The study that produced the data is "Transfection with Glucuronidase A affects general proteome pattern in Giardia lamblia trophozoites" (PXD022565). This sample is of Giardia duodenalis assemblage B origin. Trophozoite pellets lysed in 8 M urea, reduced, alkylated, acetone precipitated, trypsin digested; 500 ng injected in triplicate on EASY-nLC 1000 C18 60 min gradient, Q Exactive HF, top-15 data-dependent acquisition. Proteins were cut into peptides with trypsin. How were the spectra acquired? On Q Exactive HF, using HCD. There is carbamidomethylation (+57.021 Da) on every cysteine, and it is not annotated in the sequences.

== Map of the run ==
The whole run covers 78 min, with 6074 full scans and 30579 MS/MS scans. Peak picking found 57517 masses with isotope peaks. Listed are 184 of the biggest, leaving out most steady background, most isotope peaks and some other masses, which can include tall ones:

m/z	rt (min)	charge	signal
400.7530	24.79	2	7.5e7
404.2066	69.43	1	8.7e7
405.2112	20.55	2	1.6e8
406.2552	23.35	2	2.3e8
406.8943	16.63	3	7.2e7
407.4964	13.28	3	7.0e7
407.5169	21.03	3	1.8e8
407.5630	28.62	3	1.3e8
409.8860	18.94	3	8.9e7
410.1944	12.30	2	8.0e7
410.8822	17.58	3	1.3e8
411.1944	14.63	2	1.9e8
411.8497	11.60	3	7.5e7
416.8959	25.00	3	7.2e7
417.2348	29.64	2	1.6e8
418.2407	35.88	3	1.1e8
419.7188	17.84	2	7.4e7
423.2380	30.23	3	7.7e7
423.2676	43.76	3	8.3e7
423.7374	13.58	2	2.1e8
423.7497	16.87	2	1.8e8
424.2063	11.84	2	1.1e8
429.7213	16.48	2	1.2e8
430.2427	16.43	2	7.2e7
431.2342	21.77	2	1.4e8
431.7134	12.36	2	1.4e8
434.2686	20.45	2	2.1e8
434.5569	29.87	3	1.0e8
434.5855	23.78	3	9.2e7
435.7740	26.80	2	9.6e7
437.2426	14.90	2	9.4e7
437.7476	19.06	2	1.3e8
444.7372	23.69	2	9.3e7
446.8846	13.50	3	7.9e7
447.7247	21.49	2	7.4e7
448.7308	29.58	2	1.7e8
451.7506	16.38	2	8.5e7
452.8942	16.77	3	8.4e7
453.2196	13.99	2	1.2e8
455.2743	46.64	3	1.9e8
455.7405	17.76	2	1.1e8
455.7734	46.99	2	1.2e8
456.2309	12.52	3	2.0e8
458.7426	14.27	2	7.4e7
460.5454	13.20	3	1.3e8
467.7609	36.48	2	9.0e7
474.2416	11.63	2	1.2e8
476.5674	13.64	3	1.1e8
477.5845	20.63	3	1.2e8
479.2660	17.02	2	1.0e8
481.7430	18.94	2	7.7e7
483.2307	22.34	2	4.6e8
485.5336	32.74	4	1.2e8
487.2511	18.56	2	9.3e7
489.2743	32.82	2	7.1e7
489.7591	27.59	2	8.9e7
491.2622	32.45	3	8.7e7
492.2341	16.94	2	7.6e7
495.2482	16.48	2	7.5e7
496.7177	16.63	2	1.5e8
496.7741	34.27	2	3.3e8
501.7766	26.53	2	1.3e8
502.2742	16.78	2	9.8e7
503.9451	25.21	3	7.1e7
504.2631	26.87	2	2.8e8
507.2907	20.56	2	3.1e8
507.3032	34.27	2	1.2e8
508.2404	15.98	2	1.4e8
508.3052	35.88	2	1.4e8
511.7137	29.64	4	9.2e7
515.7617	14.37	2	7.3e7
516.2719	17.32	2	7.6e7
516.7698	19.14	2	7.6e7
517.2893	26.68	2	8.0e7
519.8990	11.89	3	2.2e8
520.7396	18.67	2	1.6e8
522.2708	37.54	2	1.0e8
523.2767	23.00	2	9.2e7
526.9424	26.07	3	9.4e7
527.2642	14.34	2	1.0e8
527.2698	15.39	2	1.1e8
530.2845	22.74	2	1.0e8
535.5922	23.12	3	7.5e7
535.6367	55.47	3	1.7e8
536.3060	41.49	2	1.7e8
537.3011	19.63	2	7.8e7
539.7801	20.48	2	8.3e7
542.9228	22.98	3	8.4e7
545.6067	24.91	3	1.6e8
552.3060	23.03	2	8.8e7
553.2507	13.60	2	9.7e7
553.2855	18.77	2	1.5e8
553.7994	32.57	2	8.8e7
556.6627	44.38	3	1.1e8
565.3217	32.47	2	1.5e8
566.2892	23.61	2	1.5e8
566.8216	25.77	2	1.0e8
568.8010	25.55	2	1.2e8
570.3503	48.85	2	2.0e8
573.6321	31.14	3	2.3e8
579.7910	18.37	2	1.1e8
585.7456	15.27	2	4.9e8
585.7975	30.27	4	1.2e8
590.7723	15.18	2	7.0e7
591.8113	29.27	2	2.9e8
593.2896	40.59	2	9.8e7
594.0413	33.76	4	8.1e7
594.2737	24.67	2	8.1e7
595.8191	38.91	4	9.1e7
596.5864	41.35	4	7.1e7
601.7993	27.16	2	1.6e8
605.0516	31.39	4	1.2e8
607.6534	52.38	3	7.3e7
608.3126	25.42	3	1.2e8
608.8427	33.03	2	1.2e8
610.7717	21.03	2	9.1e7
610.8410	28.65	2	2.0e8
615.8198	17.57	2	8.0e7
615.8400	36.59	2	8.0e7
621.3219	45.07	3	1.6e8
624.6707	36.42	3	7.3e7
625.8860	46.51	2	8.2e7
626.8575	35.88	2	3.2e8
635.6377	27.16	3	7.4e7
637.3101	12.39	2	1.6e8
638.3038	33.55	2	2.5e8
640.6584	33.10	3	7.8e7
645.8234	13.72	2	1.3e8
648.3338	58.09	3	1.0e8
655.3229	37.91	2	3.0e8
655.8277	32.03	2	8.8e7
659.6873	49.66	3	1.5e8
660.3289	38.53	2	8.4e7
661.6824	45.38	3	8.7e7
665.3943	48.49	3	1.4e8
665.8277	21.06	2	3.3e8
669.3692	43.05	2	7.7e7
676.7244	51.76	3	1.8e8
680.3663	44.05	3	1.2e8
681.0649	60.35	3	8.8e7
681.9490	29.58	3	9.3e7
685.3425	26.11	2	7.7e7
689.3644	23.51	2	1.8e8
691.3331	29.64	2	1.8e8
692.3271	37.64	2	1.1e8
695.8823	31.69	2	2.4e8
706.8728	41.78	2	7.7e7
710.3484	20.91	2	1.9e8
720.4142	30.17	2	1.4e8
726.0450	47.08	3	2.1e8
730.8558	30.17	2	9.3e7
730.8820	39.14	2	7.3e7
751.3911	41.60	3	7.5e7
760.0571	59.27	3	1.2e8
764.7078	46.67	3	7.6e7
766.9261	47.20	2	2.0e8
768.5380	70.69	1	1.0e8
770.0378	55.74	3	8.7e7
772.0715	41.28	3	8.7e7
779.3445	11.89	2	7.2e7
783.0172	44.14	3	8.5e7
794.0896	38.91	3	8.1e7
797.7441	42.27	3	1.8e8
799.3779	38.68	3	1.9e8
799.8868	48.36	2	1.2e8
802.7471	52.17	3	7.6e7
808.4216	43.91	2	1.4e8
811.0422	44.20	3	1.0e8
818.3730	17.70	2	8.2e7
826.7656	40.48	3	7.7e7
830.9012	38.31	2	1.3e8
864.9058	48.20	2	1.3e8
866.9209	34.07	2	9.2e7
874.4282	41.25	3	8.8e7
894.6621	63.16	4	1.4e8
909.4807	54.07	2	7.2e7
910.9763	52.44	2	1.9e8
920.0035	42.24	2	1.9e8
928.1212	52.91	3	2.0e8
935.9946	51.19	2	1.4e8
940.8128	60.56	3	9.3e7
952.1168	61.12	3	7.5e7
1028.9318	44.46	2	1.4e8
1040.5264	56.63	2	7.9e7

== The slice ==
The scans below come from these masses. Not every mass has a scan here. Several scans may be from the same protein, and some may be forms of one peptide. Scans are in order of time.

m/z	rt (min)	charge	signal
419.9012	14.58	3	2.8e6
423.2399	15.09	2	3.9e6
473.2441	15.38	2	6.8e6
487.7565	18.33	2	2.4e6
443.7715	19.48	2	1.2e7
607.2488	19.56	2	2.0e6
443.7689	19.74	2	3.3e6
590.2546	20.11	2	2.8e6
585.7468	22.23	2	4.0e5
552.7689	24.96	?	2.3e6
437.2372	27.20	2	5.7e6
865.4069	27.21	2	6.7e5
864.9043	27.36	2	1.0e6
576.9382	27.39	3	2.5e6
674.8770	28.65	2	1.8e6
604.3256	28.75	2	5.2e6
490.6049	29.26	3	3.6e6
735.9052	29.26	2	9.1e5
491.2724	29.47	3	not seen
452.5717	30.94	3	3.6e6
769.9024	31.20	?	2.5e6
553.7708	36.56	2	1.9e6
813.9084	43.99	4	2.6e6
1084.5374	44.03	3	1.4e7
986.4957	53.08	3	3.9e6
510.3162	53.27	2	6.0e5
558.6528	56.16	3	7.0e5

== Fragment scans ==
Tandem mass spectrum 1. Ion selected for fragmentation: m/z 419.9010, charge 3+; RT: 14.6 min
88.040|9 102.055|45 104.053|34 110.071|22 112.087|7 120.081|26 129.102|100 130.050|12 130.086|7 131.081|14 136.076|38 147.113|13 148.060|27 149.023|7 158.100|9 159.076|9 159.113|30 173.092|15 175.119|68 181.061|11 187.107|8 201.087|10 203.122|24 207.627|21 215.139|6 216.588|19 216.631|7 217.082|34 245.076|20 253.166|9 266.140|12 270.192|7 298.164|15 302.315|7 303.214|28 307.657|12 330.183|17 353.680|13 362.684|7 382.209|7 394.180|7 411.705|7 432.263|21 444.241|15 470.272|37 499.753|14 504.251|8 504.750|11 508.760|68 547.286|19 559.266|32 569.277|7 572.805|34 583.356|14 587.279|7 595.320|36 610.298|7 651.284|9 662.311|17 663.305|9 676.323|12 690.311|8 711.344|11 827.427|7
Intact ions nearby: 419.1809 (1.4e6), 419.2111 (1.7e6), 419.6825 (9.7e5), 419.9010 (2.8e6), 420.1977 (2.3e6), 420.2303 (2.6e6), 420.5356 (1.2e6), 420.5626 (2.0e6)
Peak identities:
175.119	y1+
330.183	y5++
444.241	y7++
508.760	y8++
572.805	y9++
382.209	y9+++
499.753	y8-H2O++
88.040	Imm-D
102.055	Imm-E
112.087	Imm-R-NH3
First choice: LKELDEAQRR (prob. 75%)
Another precursor seems to contribute: LRAEIEDEKR (3+), giving b2+ 270.192, y2+ 303.214, b4+ 470.272, y4+ 547.286, b5+ 583.356, y5+ 676.323, b7+ 827.427

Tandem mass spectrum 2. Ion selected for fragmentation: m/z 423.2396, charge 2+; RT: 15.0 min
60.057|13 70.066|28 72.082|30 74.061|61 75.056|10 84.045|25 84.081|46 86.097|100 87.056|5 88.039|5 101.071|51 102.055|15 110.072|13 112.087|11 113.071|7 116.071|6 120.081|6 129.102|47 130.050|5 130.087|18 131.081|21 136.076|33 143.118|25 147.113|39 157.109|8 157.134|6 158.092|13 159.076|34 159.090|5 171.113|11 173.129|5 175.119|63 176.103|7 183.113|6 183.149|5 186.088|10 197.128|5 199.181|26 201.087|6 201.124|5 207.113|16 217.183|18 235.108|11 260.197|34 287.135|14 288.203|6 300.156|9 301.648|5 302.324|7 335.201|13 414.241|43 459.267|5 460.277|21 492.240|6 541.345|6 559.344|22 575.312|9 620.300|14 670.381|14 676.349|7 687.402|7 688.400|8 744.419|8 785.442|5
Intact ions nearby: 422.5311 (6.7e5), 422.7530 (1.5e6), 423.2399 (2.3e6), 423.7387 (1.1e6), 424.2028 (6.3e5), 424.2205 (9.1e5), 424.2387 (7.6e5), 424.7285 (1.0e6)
Peak identities:
147.113	y1+
260.197	y2+
460.277	y4+
559.344	y5+
687.402	y6+
744.419	y7+
159.076	b2+
287.135	b3+
129.102	y1-H2O+
130.087	y1-NH3+
670.381	y6-NH3+
335.201	y6-H2O++
74.061	a1+
131.081	a2+
143.118	int(VA-CO)
158.092	int(GQ-CO)
171.113	int(VA)
186.088	int(GQ)
201.087	int(AE)
300.156	int(VAE)
72.082	Imm-V
84.045	Imm-E-H2O
84.081	Imm-K-NH3
86.097	Imm-L/I
101.071	Imm-Q
102.055	Imm-E
First choice: TGQVAEIK (prob. 99%)
Protein: Uncharacterized protein (QR46_2225, A0A132NUN5)

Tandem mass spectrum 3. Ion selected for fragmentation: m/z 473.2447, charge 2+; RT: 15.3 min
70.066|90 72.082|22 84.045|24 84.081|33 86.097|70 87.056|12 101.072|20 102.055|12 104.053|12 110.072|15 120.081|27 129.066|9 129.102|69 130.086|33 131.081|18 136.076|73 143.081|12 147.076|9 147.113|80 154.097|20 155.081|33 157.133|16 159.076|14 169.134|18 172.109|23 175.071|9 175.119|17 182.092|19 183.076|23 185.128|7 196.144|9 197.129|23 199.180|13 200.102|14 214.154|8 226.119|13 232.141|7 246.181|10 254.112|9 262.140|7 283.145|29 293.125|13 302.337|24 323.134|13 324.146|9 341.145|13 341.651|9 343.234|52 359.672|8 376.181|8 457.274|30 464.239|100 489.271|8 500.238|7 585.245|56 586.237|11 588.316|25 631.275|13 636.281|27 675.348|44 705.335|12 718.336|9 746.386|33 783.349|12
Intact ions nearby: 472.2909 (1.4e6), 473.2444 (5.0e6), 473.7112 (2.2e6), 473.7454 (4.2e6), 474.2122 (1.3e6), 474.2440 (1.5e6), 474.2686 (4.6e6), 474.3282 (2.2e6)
Peak identities:
147.113	y1+
246.181	y2+
343.234	y3+
457.274	y4+
588.316	y5+
675.348	y6+
746.386	y7+
200.102	b2+
129.102	y1-H2O+
130.086	y1-NH3+
182.092	b2-H2O+
183.076	b2-NH3+
254.112	b3-NH3+
341.145	b4-NH3+
585.245	b6-H2O+
101.072	a1+
172.109	a2+
464.239	precursor-H2O++
131.081	int(AS-CO)
143.081	int(AA)
159.076	int(AS)
169.134	int(PV-CO)
197.129	int(PV)
70.066	Imm-P
72.082	Imm-V
84.045	Imm-Q-NH3
84.081	Imm-K-NH3
87.056	Imm-N
104.053	Imm-M
First choice: QAASMNPVK (prob. 99%)
Protein: Uncharacterized protein (QR46_2225, A0A132NUN5)

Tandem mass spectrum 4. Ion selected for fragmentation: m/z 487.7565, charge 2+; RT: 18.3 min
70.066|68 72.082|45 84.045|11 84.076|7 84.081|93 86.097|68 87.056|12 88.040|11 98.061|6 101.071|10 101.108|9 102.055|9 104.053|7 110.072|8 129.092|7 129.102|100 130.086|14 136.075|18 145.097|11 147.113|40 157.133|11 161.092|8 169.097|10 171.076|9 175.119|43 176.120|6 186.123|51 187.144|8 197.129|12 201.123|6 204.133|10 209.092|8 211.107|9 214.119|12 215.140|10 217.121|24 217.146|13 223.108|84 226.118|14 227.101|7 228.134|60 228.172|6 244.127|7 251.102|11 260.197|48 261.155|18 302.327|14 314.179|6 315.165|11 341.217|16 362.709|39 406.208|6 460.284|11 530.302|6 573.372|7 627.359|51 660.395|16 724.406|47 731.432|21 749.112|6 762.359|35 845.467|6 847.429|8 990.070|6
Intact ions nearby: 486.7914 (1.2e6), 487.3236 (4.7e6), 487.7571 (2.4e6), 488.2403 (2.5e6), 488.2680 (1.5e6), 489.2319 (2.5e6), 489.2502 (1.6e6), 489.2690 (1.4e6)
Peak identities:
175.119	y1+
530.302	y4+
627.359	y5+
314.179	y5++
724.406	y6+
362.709	y6++
251.102	b2+
223.108	a2+
70.066	Imm-P
84.045	Imm-Q-NH3
86.097	Imm-L/I
87.056	Imm-N
101.071	Imm-Q
136.075	Imm-Y
176.120	y1+ 13C
First choice: SYPPNQLR (prob. 90%)

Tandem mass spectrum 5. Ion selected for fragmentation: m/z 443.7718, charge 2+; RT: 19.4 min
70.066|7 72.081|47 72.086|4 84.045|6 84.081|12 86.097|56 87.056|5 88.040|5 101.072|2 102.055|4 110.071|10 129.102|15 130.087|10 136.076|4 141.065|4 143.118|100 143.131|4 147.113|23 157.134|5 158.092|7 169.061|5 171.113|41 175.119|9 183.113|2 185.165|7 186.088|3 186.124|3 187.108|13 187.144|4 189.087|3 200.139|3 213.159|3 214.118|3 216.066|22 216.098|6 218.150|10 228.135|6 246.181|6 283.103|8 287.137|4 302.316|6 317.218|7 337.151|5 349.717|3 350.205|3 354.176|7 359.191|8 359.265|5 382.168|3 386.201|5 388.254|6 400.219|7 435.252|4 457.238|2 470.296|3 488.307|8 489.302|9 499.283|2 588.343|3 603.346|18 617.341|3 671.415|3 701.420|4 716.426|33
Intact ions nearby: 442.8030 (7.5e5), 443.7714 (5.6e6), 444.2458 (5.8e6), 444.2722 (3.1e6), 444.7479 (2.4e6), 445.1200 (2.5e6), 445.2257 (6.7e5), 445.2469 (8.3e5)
Peak identities:
147.113	y1+
218.150	y2+
317.218	y3+
388.254	y4+
489.302	y5+
603.346	y6+
716.426	y7+
171.113	b2+
499.283	b5+
129.102	y1-H2O+
130.087	y1-NH3+
200.139	y2-H2O+
349.717	y7-H2O++
350.205	y7-NH3++
143.118	a2+
435.252	precursor-NH3++
185.165	int(VL-CO)
213.159	int(VL)
216.098	int(NT)
228.135	int(LN)
287.137	int(NTA)
386.201	int(NTAV)
400.219	int(LNTA)
72.081	Imm-V
84.081	Imm-K-NH3
86.097	Imm-L/I
87.056	Imm-N
First choice: AVLNTAVAK (prob. 99%)
Protein: Uncharacterized protein (QR46_2225, A0A132NUN5)

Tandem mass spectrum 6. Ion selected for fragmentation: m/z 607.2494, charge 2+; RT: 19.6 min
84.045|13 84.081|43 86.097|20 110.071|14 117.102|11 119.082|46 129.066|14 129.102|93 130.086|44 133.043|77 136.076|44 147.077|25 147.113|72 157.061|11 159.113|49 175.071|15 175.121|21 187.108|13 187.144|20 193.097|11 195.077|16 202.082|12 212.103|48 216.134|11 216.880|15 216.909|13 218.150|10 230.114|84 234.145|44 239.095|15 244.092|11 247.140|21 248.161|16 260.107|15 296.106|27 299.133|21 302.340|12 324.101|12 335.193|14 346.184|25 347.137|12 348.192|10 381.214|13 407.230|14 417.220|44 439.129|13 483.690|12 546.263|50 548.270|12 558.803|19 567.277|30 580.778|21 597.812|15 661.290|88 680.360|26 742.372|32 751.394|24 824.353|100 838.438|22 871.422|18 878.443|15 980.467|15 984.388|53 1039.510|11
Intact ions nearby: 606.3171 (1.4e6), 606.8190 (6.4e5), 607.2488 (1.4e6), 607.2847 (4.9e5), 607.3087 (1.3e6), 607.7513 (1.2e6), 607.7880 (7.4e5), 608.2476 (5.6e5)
Peak identities:
175.121	y1+
346.184	y3+
417.220	y4+
546.263	y5+
661.290	y6+
824.353	y7+
984.388	y8+
230.114	b2+
483.690	y8-H2O++
212.103	b2-H2O+
439.129	int(CYD)
84.045	Imm-E-H2O
133.043	Imm-C(cam)
136.076	Imm-Y
First choice: (+43.01)-SVCYDEAGNR (prob. 85%)

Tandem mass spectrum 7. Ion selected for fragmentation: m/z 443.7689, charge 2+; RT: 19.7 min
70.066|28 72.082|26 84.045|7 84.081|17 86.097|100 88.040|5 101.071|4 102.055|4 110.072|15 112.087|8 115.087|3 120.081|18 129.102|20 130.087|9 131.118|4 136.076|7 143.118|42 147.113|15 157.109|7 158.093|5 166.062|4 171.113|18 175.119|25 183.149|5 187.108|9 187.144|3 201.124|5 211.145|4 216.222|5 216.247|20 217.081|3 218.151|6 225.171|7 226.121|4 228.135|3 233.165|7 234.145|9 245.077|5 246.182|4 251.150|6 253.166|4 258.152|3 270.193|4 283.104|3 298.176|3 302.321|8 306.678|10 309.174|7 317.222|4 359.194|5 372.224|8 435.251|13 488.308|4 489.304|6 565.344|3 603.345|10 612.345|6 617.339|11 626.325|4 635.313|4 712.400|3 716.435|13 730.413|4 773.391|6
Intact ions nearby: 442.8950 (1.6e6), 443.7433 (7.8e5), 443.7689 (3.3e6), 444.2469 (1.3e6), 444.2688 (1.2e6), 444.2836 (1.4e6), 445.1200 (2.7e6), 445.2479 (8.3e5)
The same precursor as scan 5 and at about the same time. Recurring here: scan 5's b2+, y1+, y2+, y3+, y5+, y6+ and y7+.
Peak identities:
147.113	y1+
218.151	y2+
317.222	y3+
489.304	y5+
603.345	y6+
716.435	y7+
171.113	b2+
129.102	y1-H2O+
130.087	y1-NH3+
201.124	y2-NH3+
143.118	a2+
435.251	precursor-NH3++
228.135	int(LN)
72.082	Imm-V
84.081	Imm-K-NH3
86.097	Imm-L/I
First choice: AVLNTAVAK (prob. 90%)
Protein: Uncharacterized protein (QR46_2225, A0A132NUN5)

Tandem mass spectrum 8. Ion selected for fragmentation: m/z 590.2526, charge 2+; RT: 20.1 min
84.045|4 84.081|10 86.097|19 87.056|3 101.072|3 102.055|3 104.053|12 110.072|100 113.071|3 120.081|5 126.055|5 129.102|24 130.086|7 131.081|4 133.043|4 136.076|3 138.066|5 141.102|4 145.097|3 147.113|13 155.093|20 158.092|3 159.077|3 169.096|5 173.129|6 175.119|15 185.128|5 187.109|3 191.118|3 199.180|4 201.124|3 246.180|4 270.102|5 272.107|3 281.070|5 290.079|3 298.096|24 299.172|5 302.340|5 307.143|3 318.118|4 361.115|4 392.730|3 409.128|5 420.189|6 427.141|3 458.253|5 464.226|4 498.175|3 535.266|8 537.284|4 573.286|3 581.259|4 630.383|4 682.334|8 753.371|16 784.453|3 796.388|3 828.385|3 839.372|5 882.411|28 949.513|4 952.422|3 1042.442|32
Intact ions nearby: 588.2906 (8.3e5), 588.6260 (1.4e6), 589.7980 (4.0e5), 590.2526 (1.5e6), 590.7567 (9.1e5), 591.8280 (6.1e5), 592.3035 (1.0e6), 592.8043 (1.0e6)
Peak identities:
175.119	y1+
464.226	y4+
535.266	y5+
682.334	y6+
753.371	y7+
882.411	y8+
1042.442	y9+
298.096	b2+
427.141	b3+
498.175	b4+
158.092	y1-NH3+
409.128	b3-H2O+
270.102	a2+
131.081	int(AS-CO)
159.077	int(AS)
290.079	int(CE)
361.115	int(CEA)
84.045	Imm-E-H2O
102.055	Imm-E
104.053	Imm-M
110.072	Imm-H
120.081	Imm-F
133.043	Imm-C(cam)
First choice: HCEAFASMAR (prob. 99%)
Protein: Uncharacterized protein (QR46_2225, A0A132NUN5)

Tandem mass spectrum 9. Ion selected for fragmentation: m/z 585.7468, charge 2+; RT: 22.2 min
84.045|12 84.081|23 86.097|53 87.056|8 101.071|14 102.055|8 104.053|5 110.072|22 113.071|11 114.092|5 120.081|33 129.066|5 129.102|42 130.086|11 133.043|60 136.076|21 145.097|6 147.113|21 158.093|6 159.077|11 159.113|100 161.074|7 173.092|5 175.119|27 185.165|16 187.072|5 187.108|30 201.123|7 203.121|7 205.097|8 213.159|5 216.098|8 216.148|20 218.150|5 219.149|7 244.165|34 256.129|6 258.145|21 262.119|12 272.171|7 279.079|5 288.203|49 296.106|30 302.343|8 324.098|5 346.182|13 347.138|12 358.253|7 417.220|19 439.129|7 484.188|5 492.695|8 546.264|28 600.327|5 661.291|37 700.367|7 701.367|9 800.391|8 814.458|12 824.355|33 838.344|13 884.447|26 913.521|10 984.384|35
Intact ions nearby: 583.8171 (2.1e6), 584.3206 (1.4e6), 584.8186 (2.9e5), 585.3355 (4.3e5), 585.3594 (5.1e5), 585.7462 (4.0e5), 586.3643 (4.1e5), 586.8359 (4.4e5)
Relative to scan 6, this peptide measures about 43.01 Da lighter. Recurring here: that scan's y1+, y3+, y4+, y5+, y6+, y7+ and y8+. Shifted by that mass: that scan's b2+ to 187.108.
Peak identities:
175.119	y1+
346.182	y3+
417.220	y4+
546.264	y5+
661.291	y6+
824.355	y7+
984.384	y8+
492.695	y8++
187.108	b2+
347.138	b3+
158.093	y1-NH3+
484.188	y8-NH3++
159.113	a2+
439.129	int(CYD)
84.045	Imm-E-H2O
87.056	Imm-N
102.055	Imm-E
133.043	Imm-C(cam)
136.076	Imm-Y
First choice: SVCYDEAGNR (prob. 99%)

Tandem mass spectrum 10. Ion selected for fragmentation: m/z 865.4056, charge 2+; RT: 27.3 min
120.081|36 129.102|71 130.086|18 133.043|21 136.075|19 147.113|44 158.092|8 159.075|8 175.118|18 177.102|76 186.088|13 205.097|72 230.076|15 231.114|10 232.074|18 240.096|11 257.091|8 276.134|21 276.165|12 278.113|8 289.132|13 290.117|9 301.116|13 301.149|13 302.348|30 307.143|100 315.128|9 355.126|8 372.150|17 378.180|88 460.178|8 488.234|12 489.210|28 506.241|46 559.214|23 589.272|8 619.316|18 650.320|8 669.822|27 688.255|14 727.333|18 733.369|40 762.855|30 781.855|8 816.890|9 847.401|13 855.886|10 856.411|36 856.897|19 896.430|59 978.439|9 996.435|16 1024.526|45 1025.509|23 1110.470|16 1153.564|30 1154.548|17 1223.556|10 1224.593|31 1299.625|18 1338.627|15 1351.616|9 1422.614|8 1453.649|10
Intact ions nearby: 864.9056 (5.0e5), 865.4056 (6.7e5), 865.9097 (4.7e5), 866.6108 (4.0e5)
Peak identities:
147.113	y1+
307.143	y2+
378.180	y3+
506.241	y4+
619.316	y5+
733.369	y6+
896.430	y7+
1024.526	y8+
1153.564	y9+
1224.593	y10+
1338.627	y11+
669.822	y11++
1453.649	y12+
727.333	y12++
762.855	y13++
205.097	b2+
276.134	b3+
996.435	b9+
1110.470	b10+
1223.556	b11+
1351.616	b12+
129.102	y1-H2O+
130.086	y1-NH3+
289.132	y2-H2O+
290.117	y2-NH3+
489.210	y4-NH3+
559.214	b6-NH3+
688.255	b7-NH3+
978.439	b9-H2O+
177.102	a2+
855.886	precursor-H2O++
158.092	int(NA-CO)
186.088	int(NA)
230.076	int(DN)
232.074	int(AC)
278.113	int(YN)
315.128	int(NAE)
372.150	int(ADNA)
120.081	Imm-F
133.043	Imm-C(cam)
136.075	Imm-Y
First choice: GFADNAEKYNIQACK as its M+1 isotope (prob. 99%)

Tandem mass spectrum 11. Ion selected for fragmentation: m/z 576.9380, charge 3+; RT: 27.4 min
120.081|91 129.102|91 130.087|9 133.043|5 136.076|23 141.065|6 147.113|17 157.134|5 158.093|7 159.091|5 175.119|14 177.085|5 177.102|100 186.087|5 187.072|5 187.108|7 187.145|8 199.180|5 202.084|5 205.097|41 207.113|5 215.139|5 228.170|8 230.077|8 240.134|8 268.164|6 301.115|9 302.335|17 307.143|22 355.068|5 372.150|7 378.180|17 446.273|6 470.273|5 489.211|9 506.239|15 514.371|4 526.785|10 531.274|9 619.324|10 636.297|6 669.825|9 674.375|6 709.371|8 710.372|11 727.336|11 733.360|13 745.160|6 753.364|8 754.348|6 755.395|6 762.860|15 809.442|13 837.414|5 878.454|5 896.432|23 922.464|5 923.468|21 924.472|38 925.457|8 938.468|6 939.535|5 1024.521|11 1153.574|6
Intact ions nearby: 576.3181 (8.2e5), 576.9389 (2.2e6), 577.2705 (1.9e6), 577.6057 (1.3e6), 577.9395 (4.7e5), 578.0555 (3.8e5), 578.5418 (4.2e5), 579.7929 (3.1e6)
Peak identities:
147.113	y1+
307.143	y2+
378.180	y3+
506.239	y4+
619.324	y5+
733.360	y6+
896.432	y7+
1024.521	y8+
1153.574	y9+
669.825	y11++
727.336	y12++
762.860	y13++
205.097	b2+
129.102	y1-H2O+
130.087	y1-NH3+
489.211	y4-NH3+
754.348	y13-NH3++
177.102	a2+
158.093	int(NA-CO)
186.087	int(NA)
187.072	int(AD)
202.084	int(DN-CO)
230.077	int(DN)
301.115	int(ADN)
372.150	int(ADNA)
120.081	Imm-F
133.043	Imm-C(cam)
136.076	Imm-Y
First choice: GFADNAEKYNIQACK (prob. 99%)

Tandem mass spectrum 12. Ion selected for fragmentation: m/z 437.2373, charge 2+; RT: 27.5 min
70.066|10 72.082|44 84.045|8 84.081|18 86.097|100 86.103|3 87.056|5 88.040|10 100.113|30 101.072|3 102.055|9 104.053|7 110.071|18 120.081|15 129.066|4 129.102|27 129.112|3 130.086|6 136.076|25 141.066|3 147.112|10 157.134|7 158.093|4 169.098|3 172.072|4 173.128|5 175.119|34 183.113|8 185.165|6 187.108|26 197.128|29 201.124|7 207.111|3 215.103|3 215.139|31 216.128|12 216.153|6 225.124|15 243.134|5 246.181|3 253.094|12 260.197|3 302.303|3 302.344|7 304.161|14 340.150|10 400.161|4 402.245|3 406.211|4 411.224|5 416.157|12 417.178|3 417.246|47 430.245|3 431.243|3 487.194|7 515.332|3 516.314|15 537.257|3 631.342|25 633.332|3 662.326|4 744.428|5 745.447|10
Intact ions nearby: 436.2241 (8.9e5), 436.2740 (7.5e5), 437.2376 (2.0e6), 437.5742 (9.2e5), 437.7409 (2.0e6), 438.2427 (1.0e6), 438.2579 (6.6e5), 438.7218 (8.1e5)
Peak identities:
175.119	y1+
304.161	y2+
417.246	y3+
516.314	y4+
631.342	y5+
744.428	y6+
243.134	b2+
158.093	y1-NH3+
225.124	b2-H2O+
340.150	b3-H2O+
102.055	a1+
215.139	a2+
187.108	int(DV-CO)
215.103	int(DV)
72.082	Imm-V
84.045	Imm-E-H2O
86.097	Imm-L/I
88.040	Imm-D
129.112	Imm-R
First choice: ELDVLER (prob. 99%)
Protein: Uncharacterized protein (QR46_2225, A0A132NUN5)

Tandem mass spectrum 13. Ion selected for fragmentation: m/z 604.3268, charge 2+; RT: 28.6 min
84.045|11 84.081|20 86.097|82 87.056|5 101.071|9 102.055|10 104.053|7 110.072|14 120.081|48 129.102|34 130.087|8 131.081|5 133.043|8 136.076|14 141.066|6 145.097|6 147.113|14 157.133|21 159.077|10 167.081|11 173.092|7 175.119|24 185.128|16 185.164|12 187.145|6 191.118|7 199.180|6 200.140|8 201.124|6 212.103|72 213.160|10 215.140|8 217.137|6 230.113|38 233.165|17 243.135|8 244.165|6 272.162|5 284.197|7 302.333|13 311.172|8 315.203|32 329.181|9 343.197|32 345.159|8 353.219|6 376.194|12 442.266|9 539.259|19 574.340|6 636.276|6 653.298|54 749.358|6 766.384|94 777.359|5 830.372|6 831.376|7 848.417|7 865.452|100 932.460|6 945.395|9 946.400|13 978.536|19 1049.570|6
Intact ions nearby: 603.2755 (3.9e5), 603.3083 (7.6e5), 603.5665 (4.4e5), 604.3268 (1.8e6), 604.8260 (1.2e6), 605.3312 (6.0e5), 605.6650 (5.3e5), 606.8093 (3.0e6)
Peak identities:
175.119	y1+
376.194	y3+
539.259	y4+
653.298	y5+
766.384	y6+
865.452	y7+
978.536	y8+
1049.570	y9+
159.077	b2+
230.113	b3+
343.197	b4+
442.266	b5+
636.276	y5-NH3+
749.358	y6-NH3+
141.066	b2-H2O+
212.103	b3-H2O+
131.081	a2+
315.203	a4+
157.133	int(AI-CO)
185.128	int(AI)
185.164	int(IV-CO)
213.160	int(IV)
272.162	int(SAI)
284.197	int(AIV)
86.097	Imm-L/I
87.056	Imm-N
136.076	Imm-Y
First choice: ASAIVLNYSNR (prob. 70%); ASALVLNYSNR (prob. 30%)
Protein: Uncharacterized protein (QR46_2225, A0A132NUN5)

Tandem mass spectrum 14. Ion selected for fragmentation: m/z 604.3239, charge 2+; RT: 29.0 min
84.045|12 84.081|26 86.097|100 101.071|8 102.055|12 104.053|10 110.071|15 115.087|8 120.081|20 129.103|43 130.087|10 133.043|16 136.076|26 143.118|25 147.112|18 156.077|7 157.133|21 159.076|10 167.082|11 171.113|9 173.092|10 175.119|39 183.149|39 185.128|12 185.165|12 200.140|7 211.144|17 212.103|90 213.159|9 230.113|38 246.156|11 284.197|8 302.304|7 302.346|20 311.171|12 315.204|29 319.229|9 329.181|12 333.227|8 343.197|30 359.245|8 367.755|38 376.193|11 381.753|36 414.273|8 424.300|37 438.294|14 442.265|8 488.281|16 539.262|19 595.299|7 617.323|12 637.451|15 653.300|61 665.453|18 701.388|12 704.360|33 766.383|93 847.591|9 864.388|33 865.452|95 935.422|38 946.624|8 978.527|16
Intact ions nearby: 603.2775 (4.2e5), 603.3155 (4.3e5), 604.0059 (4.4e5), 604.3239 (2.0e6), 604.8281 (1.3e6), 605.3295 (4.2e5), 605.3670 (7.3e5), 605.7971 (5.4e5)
Peak identities:
175.119	y1+
376.193	y3+
539.262	y4+
653.300	y5+
766.383	y6+
865.452	y7+
978.527	y8+
159.076	b2+
230.113	b3+
343.197	b4+
442.265	b5+
212.103	b3-H2O+
315.204	a4+
414.273	a5+
157.133	int(AI-CO)
185.128	int(AI)
185.165	int(IV-CO)
213.159	int(IV)
284.197	int(AIV)
86.097	Imm-L/I
136.076	Imm-Y
First choice: ASAIVLNYSNR (prob. 70%); ASALVLNYSNR (prob. 30%)
Protein: Uncharacterized protein (QR46_2225, A0A132NUN5)

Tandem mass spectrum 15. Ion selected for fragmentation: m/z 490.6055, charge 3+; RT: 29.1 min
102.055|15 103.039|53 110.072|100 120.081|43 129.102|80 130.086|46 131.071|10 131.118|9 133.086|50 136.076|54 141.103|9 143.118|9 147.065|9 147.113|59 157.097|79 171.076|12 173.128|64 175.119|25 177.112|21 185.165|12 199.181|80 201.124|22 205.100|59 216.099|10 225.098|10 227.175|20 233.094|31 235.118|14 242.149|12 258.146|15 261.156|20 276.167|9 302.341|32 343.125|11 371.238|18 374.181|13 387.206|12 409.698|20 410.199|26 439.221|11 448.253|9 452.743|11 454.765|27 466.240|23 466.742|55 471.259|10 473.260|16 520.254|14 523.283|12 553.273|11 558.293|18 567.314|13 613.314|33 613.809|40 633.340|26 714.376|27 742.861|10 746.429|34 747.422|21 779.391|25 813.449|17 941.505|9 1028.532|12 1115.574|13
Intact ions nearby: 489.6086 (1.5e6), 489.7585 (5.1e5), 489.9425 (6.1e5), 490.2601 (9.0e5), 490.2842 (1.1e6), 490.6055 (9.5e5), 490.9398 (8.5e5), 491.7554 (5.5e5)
Peak identities:
147.113	y1+
439.221	y3+
567.314	y4+
714.376	y5+
813.449	y6+
941.505	y8+
471.259	y8++
1028.532	y9+
1115.574	y10+
558.293	y10++
227.175	b2+
129.102	y1-H2O+
130.086	y1-NH3+
258.146	y2-H2O+
613.314	y11-H2O++
613.809	y11-NH3++
199.181	a2+
216.099	int(SGA)
102.055	Imm-E
120.081	Imm-F
136.076	Imm-Y
First choice: LLQSSGAVFKYEK (prob. 99%)

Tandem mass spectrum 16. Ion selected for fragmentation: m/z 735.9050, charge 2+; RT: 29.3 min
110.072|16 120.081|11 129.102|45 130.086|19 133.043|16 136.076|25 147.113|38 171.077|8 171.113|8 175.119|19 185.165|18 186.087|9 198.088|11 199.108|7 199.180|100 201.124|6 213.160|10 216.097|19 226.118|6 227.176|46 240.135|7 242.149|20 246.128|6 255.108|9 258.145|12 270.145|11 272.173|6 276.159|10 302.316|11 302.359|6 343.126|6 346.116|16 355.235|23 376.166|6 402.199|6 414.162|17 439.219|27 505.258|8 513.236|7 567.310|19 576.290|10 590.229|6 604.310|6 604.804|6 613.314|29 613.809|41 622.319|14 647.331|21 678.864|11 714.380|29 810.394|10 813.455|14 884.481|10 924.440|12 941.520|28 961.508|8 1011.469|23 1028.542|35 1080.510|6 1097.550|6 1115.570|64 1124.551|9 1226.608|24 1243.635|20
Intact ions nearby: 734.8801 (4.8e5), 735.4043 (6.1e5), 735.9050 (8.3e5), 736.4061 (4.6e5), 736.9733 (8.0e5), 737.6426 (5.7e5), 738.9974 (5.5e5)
Peak identities:
147.113	y1+
276.159	y2+
439.219	y3+
567.310	y4+
714.380	y5+
813.455	y6+
884.481	y7+
941.520	y8+
1028.542	y9+
1115.570	y10+
1243.635	y11+
622.319	y11++
678.864	y12++
227.176	b2+
355.235	b3+
129.102	y1-H2O+
130.086	y1-NH3+
258.145	y2-H2O+
1097.550	y10-H2O+
1226.608	y11-NH3+
613.314	y11-H2O++
613.809	y11-NH3++
199.180	a2+
171.113	int(AV)
198.088	int(QS-H2O)
216.097	int(QS)
242.149	int(LQ)
120.081	Imm-F
136.076	Imm-Y
First choice: LLQSSGAVFKYEK as its M+1 isotope (prob. 99%)

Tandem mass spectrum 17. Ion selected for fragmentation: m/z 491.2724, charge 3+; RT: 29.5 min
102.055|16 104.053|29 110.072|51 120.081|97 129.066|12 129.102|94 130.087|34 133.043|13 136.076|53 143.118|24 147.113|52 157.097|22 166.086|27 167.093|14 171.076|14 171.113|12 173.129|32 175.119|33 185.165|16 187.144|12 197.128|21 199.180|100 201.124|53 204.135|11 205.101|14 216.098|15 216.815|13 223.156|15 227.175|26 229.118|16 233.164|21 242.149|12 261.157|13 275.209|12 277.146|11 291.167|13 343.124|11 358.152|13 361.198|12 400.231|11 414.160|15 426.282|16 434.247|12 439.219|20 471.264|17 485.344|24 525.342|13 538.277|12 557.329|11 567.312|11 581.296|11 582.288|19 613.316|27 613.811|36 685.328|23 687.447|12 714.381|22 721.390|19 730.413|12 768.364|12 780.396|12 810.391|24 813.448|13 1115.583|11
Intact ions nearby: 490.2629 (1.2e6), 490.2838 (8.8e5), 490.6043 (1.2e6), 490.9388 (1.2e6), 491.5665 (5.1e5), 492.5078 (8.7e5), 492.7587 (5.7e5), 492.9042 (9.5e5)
Peak identities:
147.113	y1+
439.219	y3+
567.312	y4+
714.381	y5+
813.448	y6+
471.264	y8++
1115.583	y10+
227.175	b2+
129.102	y1-H2O+
130.087	y1-NH3+
613.316	y11-H2O++
613.811	y11-NH3++
199.180	a2+
216.098	int(SGA)
102.055	Imm-E
120.081	Imm-F
136.076	Imm-Y
First choice: LLQSSGAVFKYEK as its M+2 isotope (prob. 99%)

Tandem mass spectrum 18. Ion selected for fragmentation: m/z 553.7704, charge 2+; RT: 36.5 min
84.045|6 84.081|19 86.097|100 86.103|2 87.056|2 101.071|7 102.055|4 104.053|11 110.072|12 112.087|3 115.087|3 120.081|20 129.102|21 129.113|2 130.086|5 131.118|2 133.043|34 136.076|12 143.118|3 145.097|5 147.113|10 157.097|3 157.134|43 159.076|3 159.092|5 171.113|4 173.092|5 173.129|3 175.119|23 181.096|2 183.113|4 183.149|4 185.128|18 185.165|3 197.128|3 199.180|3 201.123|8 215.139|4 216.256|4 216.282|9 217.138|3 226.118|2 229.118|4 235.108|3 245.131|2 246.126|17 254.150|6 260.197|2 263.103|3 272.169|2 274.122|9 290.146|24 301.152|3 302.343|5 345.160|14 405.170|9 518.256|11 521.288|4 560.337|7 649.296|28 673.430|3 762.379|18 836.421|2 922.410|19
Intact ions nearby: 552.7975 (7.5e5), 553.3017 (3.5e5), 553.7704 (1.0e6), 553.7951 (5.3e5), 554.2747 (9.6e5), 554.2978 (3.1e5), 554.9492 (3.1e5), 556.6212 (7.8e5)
Peak identities:
175.119	y1+
290.146	y2+
405.170	y3+
518.256	y4+
649.296	y5+
762.379	y6+
922.410	y7+
185.128	b2+
345.160	b3+
157.134	a2+
201.123	int(ID-CO)
217.138	int(LM-CO)
229.118	int(ID)
245.131	int(LM)
246.126	int(LC-CO)
274.122	int(LC)
86.097	Imm-L/I
104.053	Imm-M
112.087	Imm-R-NH3
129.113	Imm-R
133.043	Imm-C(cam)
First choice: ALCLMIDDR (prob. 99%)
Protein: Uncharacterized protein (QR46_2225, A0A132NUN5)

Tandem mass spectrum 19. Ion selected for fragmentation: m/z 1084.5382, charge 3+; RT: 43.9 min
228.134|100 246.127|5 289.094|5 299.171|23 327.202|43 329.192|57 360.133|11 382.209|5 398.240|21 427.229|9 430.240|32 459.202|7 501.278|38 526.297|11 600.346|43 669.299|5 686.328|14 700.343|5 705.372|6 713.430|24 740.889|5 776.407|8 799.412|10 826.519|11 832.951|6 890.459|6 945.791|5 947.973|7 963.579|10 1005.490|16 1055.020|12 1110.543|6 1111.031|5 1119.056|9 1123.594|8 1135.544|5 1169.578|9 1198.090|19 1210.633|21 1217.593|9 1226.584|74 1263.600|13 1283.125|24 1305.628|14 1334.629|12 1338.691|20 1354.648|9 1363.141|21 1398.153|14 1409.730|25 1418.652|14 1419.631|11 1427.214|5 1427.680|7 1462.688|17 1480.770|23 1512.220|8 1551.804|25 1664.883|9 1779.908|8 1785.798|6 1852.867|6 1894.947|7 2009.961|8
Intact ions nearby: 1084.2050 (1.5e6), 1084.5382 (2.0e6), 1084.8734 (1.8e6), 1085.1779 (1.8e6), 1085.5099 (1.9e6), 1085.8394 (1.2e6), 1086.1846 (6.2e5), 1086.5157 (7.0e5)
Peak identities:
329.192	y3+
430.240	y4+
501.278	y5+
600.346	y6+
713.430	y7+
826.519	y8+
963.579	y9+
1123.594	y10+
1210.633	y11+
1338.691	y12+
1409.730	y13+
705.372	y13++
1480.770	y14+
740.889	y14++
1551.804	y15+
776.407	y15++
1664.883	y16+
832.951	y16++
1779.908	y17+
890.459	y17++
1894.947	y18+
947.973	y18++
2009.961	y19+
1005.490	y19++
1055.020	y20++
1119.056	y21++
1169.578	y22++
1198.090	y23++
1226.584	y24++
1283.125	y25++
1363.141	y26++
1462.688	y28++
1512.220	y29++
228.134	b2+
327.202	b3+
398.240	b4+
526.297	b5+
686.328	b6+
799.412	b7+
1110.543	y21-NH3++
1217.593	y24-H2O++
1354.648	y26-NH3++
1418.652	y27-NH3++
669.299	b6-NH3+
289.094	int(QC)
299.171	int(QVA)
360.133	int(AQC)
427.229	int(QVAQ)
459.202	int(VAQC)
First choice: VQVAQCIGGTQVDDDIAAAQSCHLIVATPGR as its M+1 isotope (prob. 99%)

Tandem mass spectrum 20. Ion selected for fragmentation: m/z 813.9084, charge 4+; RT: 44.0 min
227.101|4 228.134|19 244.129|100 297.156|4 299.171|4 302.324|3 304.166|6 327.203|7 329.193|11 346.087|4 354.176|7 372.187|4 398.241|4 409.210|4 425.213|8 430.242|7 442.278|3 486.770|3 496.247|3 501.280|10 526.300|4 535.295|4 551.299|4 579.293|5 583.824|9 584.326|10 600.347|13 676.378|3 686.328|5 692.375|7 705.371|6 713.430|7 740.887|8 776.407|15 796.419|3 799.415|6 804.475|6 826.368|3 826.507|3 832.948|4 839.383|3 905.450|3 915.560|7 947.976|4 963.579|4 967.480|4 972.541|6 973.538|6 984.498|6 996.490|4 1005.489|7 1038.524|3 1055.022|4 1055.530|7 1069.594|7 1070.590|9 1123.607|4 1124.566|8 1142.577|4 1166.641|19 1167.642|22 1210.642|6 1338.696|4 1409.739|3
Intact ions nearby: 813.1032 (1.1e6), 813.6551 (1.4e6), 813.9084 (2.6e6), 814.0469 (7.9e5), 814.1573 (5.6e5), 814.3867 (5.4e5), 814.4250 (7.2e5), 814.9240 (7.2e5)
Peak identities:
329.193	y3+
430.242	y4+
501.280	y5+
600.347	y6+
713.430	y7+
826.507	y8+
963.579	y9+
1123.607	y10+
1210.642	y11+
1338.696	y12+
1409.739	y13+
705.371	y13++
740.887	y14++
776.407	y15++
832.948	y16++
947.976	y18++
1005.489	y19++
1055.022	y20++
228.134	b2+
327.203	b3+
398.241	b4+
526.300	b5+
686.328	b6+
799.415	b7+
1142.577	b11+
996.490	b10-H2O+
1124.566	b11-H2O+
299.171	int(QVA)
346.087	int(DDD)
1055.530	y20++ 13C
First choice: VQVAQCIGGTQVDDDIAAAQSCHLIVATPGR as its M+2 isotope (prob. 99%)

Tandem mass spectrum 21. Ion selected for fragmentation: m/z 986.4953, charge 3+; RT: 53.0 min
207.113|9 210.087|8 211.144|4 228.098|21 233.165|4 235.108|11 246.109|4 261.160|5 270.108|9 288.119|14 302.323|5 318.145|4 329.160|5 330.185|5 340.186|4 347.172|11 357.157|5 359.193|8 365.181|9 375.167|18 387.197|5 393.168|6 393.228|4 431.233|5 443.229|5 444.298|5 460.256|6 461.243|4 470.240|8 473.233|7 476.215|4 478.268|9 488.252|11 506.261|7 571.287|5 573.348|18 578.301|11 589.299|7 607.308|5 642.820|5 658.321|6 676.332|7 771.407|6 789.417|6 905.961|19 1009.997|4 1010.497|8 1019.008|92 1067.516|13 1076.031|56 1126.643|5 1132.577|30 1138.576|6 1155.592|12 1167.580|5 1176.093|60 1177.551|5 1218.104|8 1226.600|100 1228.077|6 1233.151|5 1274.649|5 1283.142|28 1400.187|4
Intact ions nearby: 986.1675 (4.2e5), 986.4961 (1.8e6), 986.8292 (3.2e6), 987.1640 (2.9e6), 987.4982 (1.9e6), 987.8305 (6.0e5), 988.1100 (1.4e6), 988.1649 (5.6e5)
Peak identities:
444.298	y3+
573.348	y4+
473.233	y7++
1155.592	y9+
578.301	y9++
642.820	y10++
905.961	y15++
1019.008	y17++
1076.031	y18++
1132.577	y19++
1176.093	y20++
1226.600	y21++
1283.142	y22++
1400.187	y24++
246.109	b3+
506.261	b5+
607.308	b6+
1138.576	y9-NH3+
1009.997	y17-H2O++
1010.497	y17-NH3++
1067.516	y18-NH3++
1167.580	y20-NH3++
1218.104	y21-NH3++
1274.649	y22-NH3++
228.098	b3-H2O+
375.167	b4-H2O+
488.252	b5-H2O+
589.299	b6-H2O+
676.332	b7-H2O+
789.417	b8-H2O+
478.268	a5+
207.113	int(SF-CO)
211.144	int(PI)
233.165	int(FL-CO)
235.108	int(SF)
261.160	int(FL)
340.186	int(EPI)
First choice: GTSFLTSLNPEGNLLEEPICPDELRR (prob. 99%)

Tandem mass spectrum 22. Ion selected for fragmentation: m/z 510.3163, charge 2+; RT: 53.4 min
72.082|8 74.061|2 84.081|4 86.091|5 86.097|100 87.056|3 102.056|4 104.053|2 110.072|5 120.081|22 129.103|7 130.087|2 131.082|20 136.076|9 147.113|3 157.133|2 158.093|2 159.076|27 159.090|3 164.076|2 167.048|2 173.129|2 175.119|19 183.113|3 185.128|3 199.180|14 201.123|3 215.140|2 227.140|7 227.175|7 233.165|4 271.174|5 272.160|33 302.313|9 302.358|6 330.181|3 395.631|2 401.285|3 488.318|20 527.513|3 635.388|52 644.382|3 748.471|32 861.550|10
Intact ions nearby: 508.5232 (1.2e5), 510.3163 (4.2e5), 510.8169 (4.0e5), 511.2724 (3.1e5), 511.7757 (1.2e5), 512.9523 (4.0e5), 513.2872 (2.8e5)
Peak identities:
175.119	y1+
401.285	y3+
488.318	y4+
635.388	y5+
748.471	y6+
861.550	y7+
159.076	b2+
272.160	b3+
158.093	y1-NH3+
271.174	y2-NH3+
131.082	a2+
157.133	int(AL-CO)
173.129	int(SL-CO)
183.113	int(SL-H2O)
185.128	int(AL)
199.180	int(LL-CO)
201.123	int(SL)
227.175	int(LL)
86.097	Imm-L/I
120.081	Imm-F
First choice: SALLFSLLR (prob. 99%)
Protein: Short chain dehydrogenase (QR46_0977, A0A132NY46)

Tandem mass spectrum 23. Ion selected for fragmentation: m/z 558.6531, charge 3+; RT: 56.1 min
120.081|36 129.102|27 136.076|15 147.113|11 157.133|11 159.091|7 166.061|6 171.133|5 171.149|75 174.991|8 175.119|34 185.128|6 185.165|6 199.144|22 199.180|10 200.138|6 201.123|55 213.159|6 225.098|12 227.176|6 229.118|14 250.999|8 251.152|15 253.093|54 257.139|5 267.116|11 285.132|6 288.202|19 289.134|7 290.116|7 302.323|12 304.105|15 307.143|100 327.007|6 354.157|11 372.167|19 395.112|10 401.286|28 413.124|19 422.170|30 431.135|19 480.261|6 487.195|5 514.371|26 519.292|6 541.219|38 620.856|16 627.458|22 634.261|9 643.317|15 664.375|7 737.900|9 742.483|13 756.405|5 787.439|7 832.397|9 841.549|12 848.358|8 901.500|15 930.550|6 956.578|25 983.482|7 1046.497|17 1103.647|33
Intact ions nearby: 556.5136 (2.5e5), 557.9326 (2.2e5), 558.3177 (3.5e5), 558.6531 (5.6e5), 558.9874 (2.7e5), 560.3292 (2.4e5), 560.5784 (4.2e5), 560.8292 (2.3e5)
Peak identities:
175.119	y1+
288.202	y2+
401.286	y3+
514.371	y4+
627.458	y5+
742.483	y6+
841.549	y7+
956.578	y8+
1103.647	y9+
620.856	y10++
664.375	y11++
737.900	y12++
787.439	y13++
199.144	b2+
832.397	b7+
1046.497	b9+
171.149	a2+
354.157	int(FSH-H2O)
372.167	int(FSH)
487.195	int(SHFD)
120.081	Imm-F
First choice: VVFSHFDVDLLLIR as its M+1 isotope (prob. 99%)
Protein: Uncharacterized protein (QR46_2225, A0A132NUN5)

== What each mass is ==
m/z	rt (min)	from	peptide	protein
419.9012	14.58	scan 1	LKELDEAQRR (uncertain)	-
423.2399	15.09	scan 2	TGQVAEIK	Uncharacterized protein (A0A132NUN5)
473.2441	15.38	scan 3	QAASMNPVK	Uncharacterized protein (A0A132NUN5)
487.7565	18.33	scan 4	SYPPNQLR	-
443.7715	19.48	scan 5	AVLNTAVAK	Uncharacterized protein (A0A132NUN5)
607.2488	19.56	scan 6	(+43.01)-SVCYDEAGNR	-
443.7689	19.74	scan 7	AVLNTAVAK	Uncharacterized protein (A0A132NUN5)
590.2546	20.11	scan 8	HCEAFASMAR	Uncharacterized protein (A0A132NUN5)
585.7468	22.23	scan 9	SVCYDEAGNR	-
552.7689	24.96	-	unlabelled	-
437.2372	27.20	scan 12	ELDVLER	Uncharacterized protein (A0A132NUN5)
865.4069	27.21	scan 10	GFADNAEKYNIQACK as its M+1 isotope	-
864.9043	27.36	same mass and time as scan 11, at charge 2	GFADNAEKYNIQACK	-
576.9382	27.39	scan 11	GFADNAEKYNIQACK	-
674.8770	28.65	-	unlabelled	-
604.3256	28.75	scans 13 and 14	ASAIVLNYSNR (I or L uncertain)	Uncharacterized protein (A0A132NUN5)
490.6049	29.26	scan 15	LLQSSGAVFKYEK	-
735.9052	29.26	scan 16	LLQSSGAVFKYEK as its M+1 isotope	-
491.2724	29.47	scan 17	LLQSSGAVFKYEK as its M+2 isotope	-
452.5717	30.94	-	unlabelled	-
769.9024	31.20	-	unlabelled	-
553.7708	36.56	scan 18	ALCLMIDDR	Uncharacterized protein (A0A132NUN5)
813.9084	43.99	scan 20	VQVAQCIGGTQVDDDIAAAQSCHLIVATPGR as its M+2 isotope	-
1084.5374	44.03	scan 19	VQVAQCIGGTQVDDDIAAAQSCHLIVATPGR as its M+1 isotope	-
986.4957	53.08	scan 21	GTSFLTSLNPEGNLLEEPICPDELRR	-
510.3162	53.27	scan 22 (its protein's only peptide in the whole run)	SALLFSLLR	Short chain dehydrogenase (A0A132NY46) (rests on one peptide)
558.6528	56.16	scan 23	VVFSHFDVDLLLIR as its M+1 isotope	Uncharacterized protein (A0A132NUN5)

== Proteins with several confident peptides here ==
- Scans 2, 3, 5, 7, 8, 12, 13, 14, 18 and 23: 8 peptides of Uncharacterized protein (QR46_2225, A0A132NUN5). These scans cover residues 32-40, 42-48, 263-271, 541-550, 885-895, 1125-1133, 1458-1471 and 1612-1619 of its 1904 residues.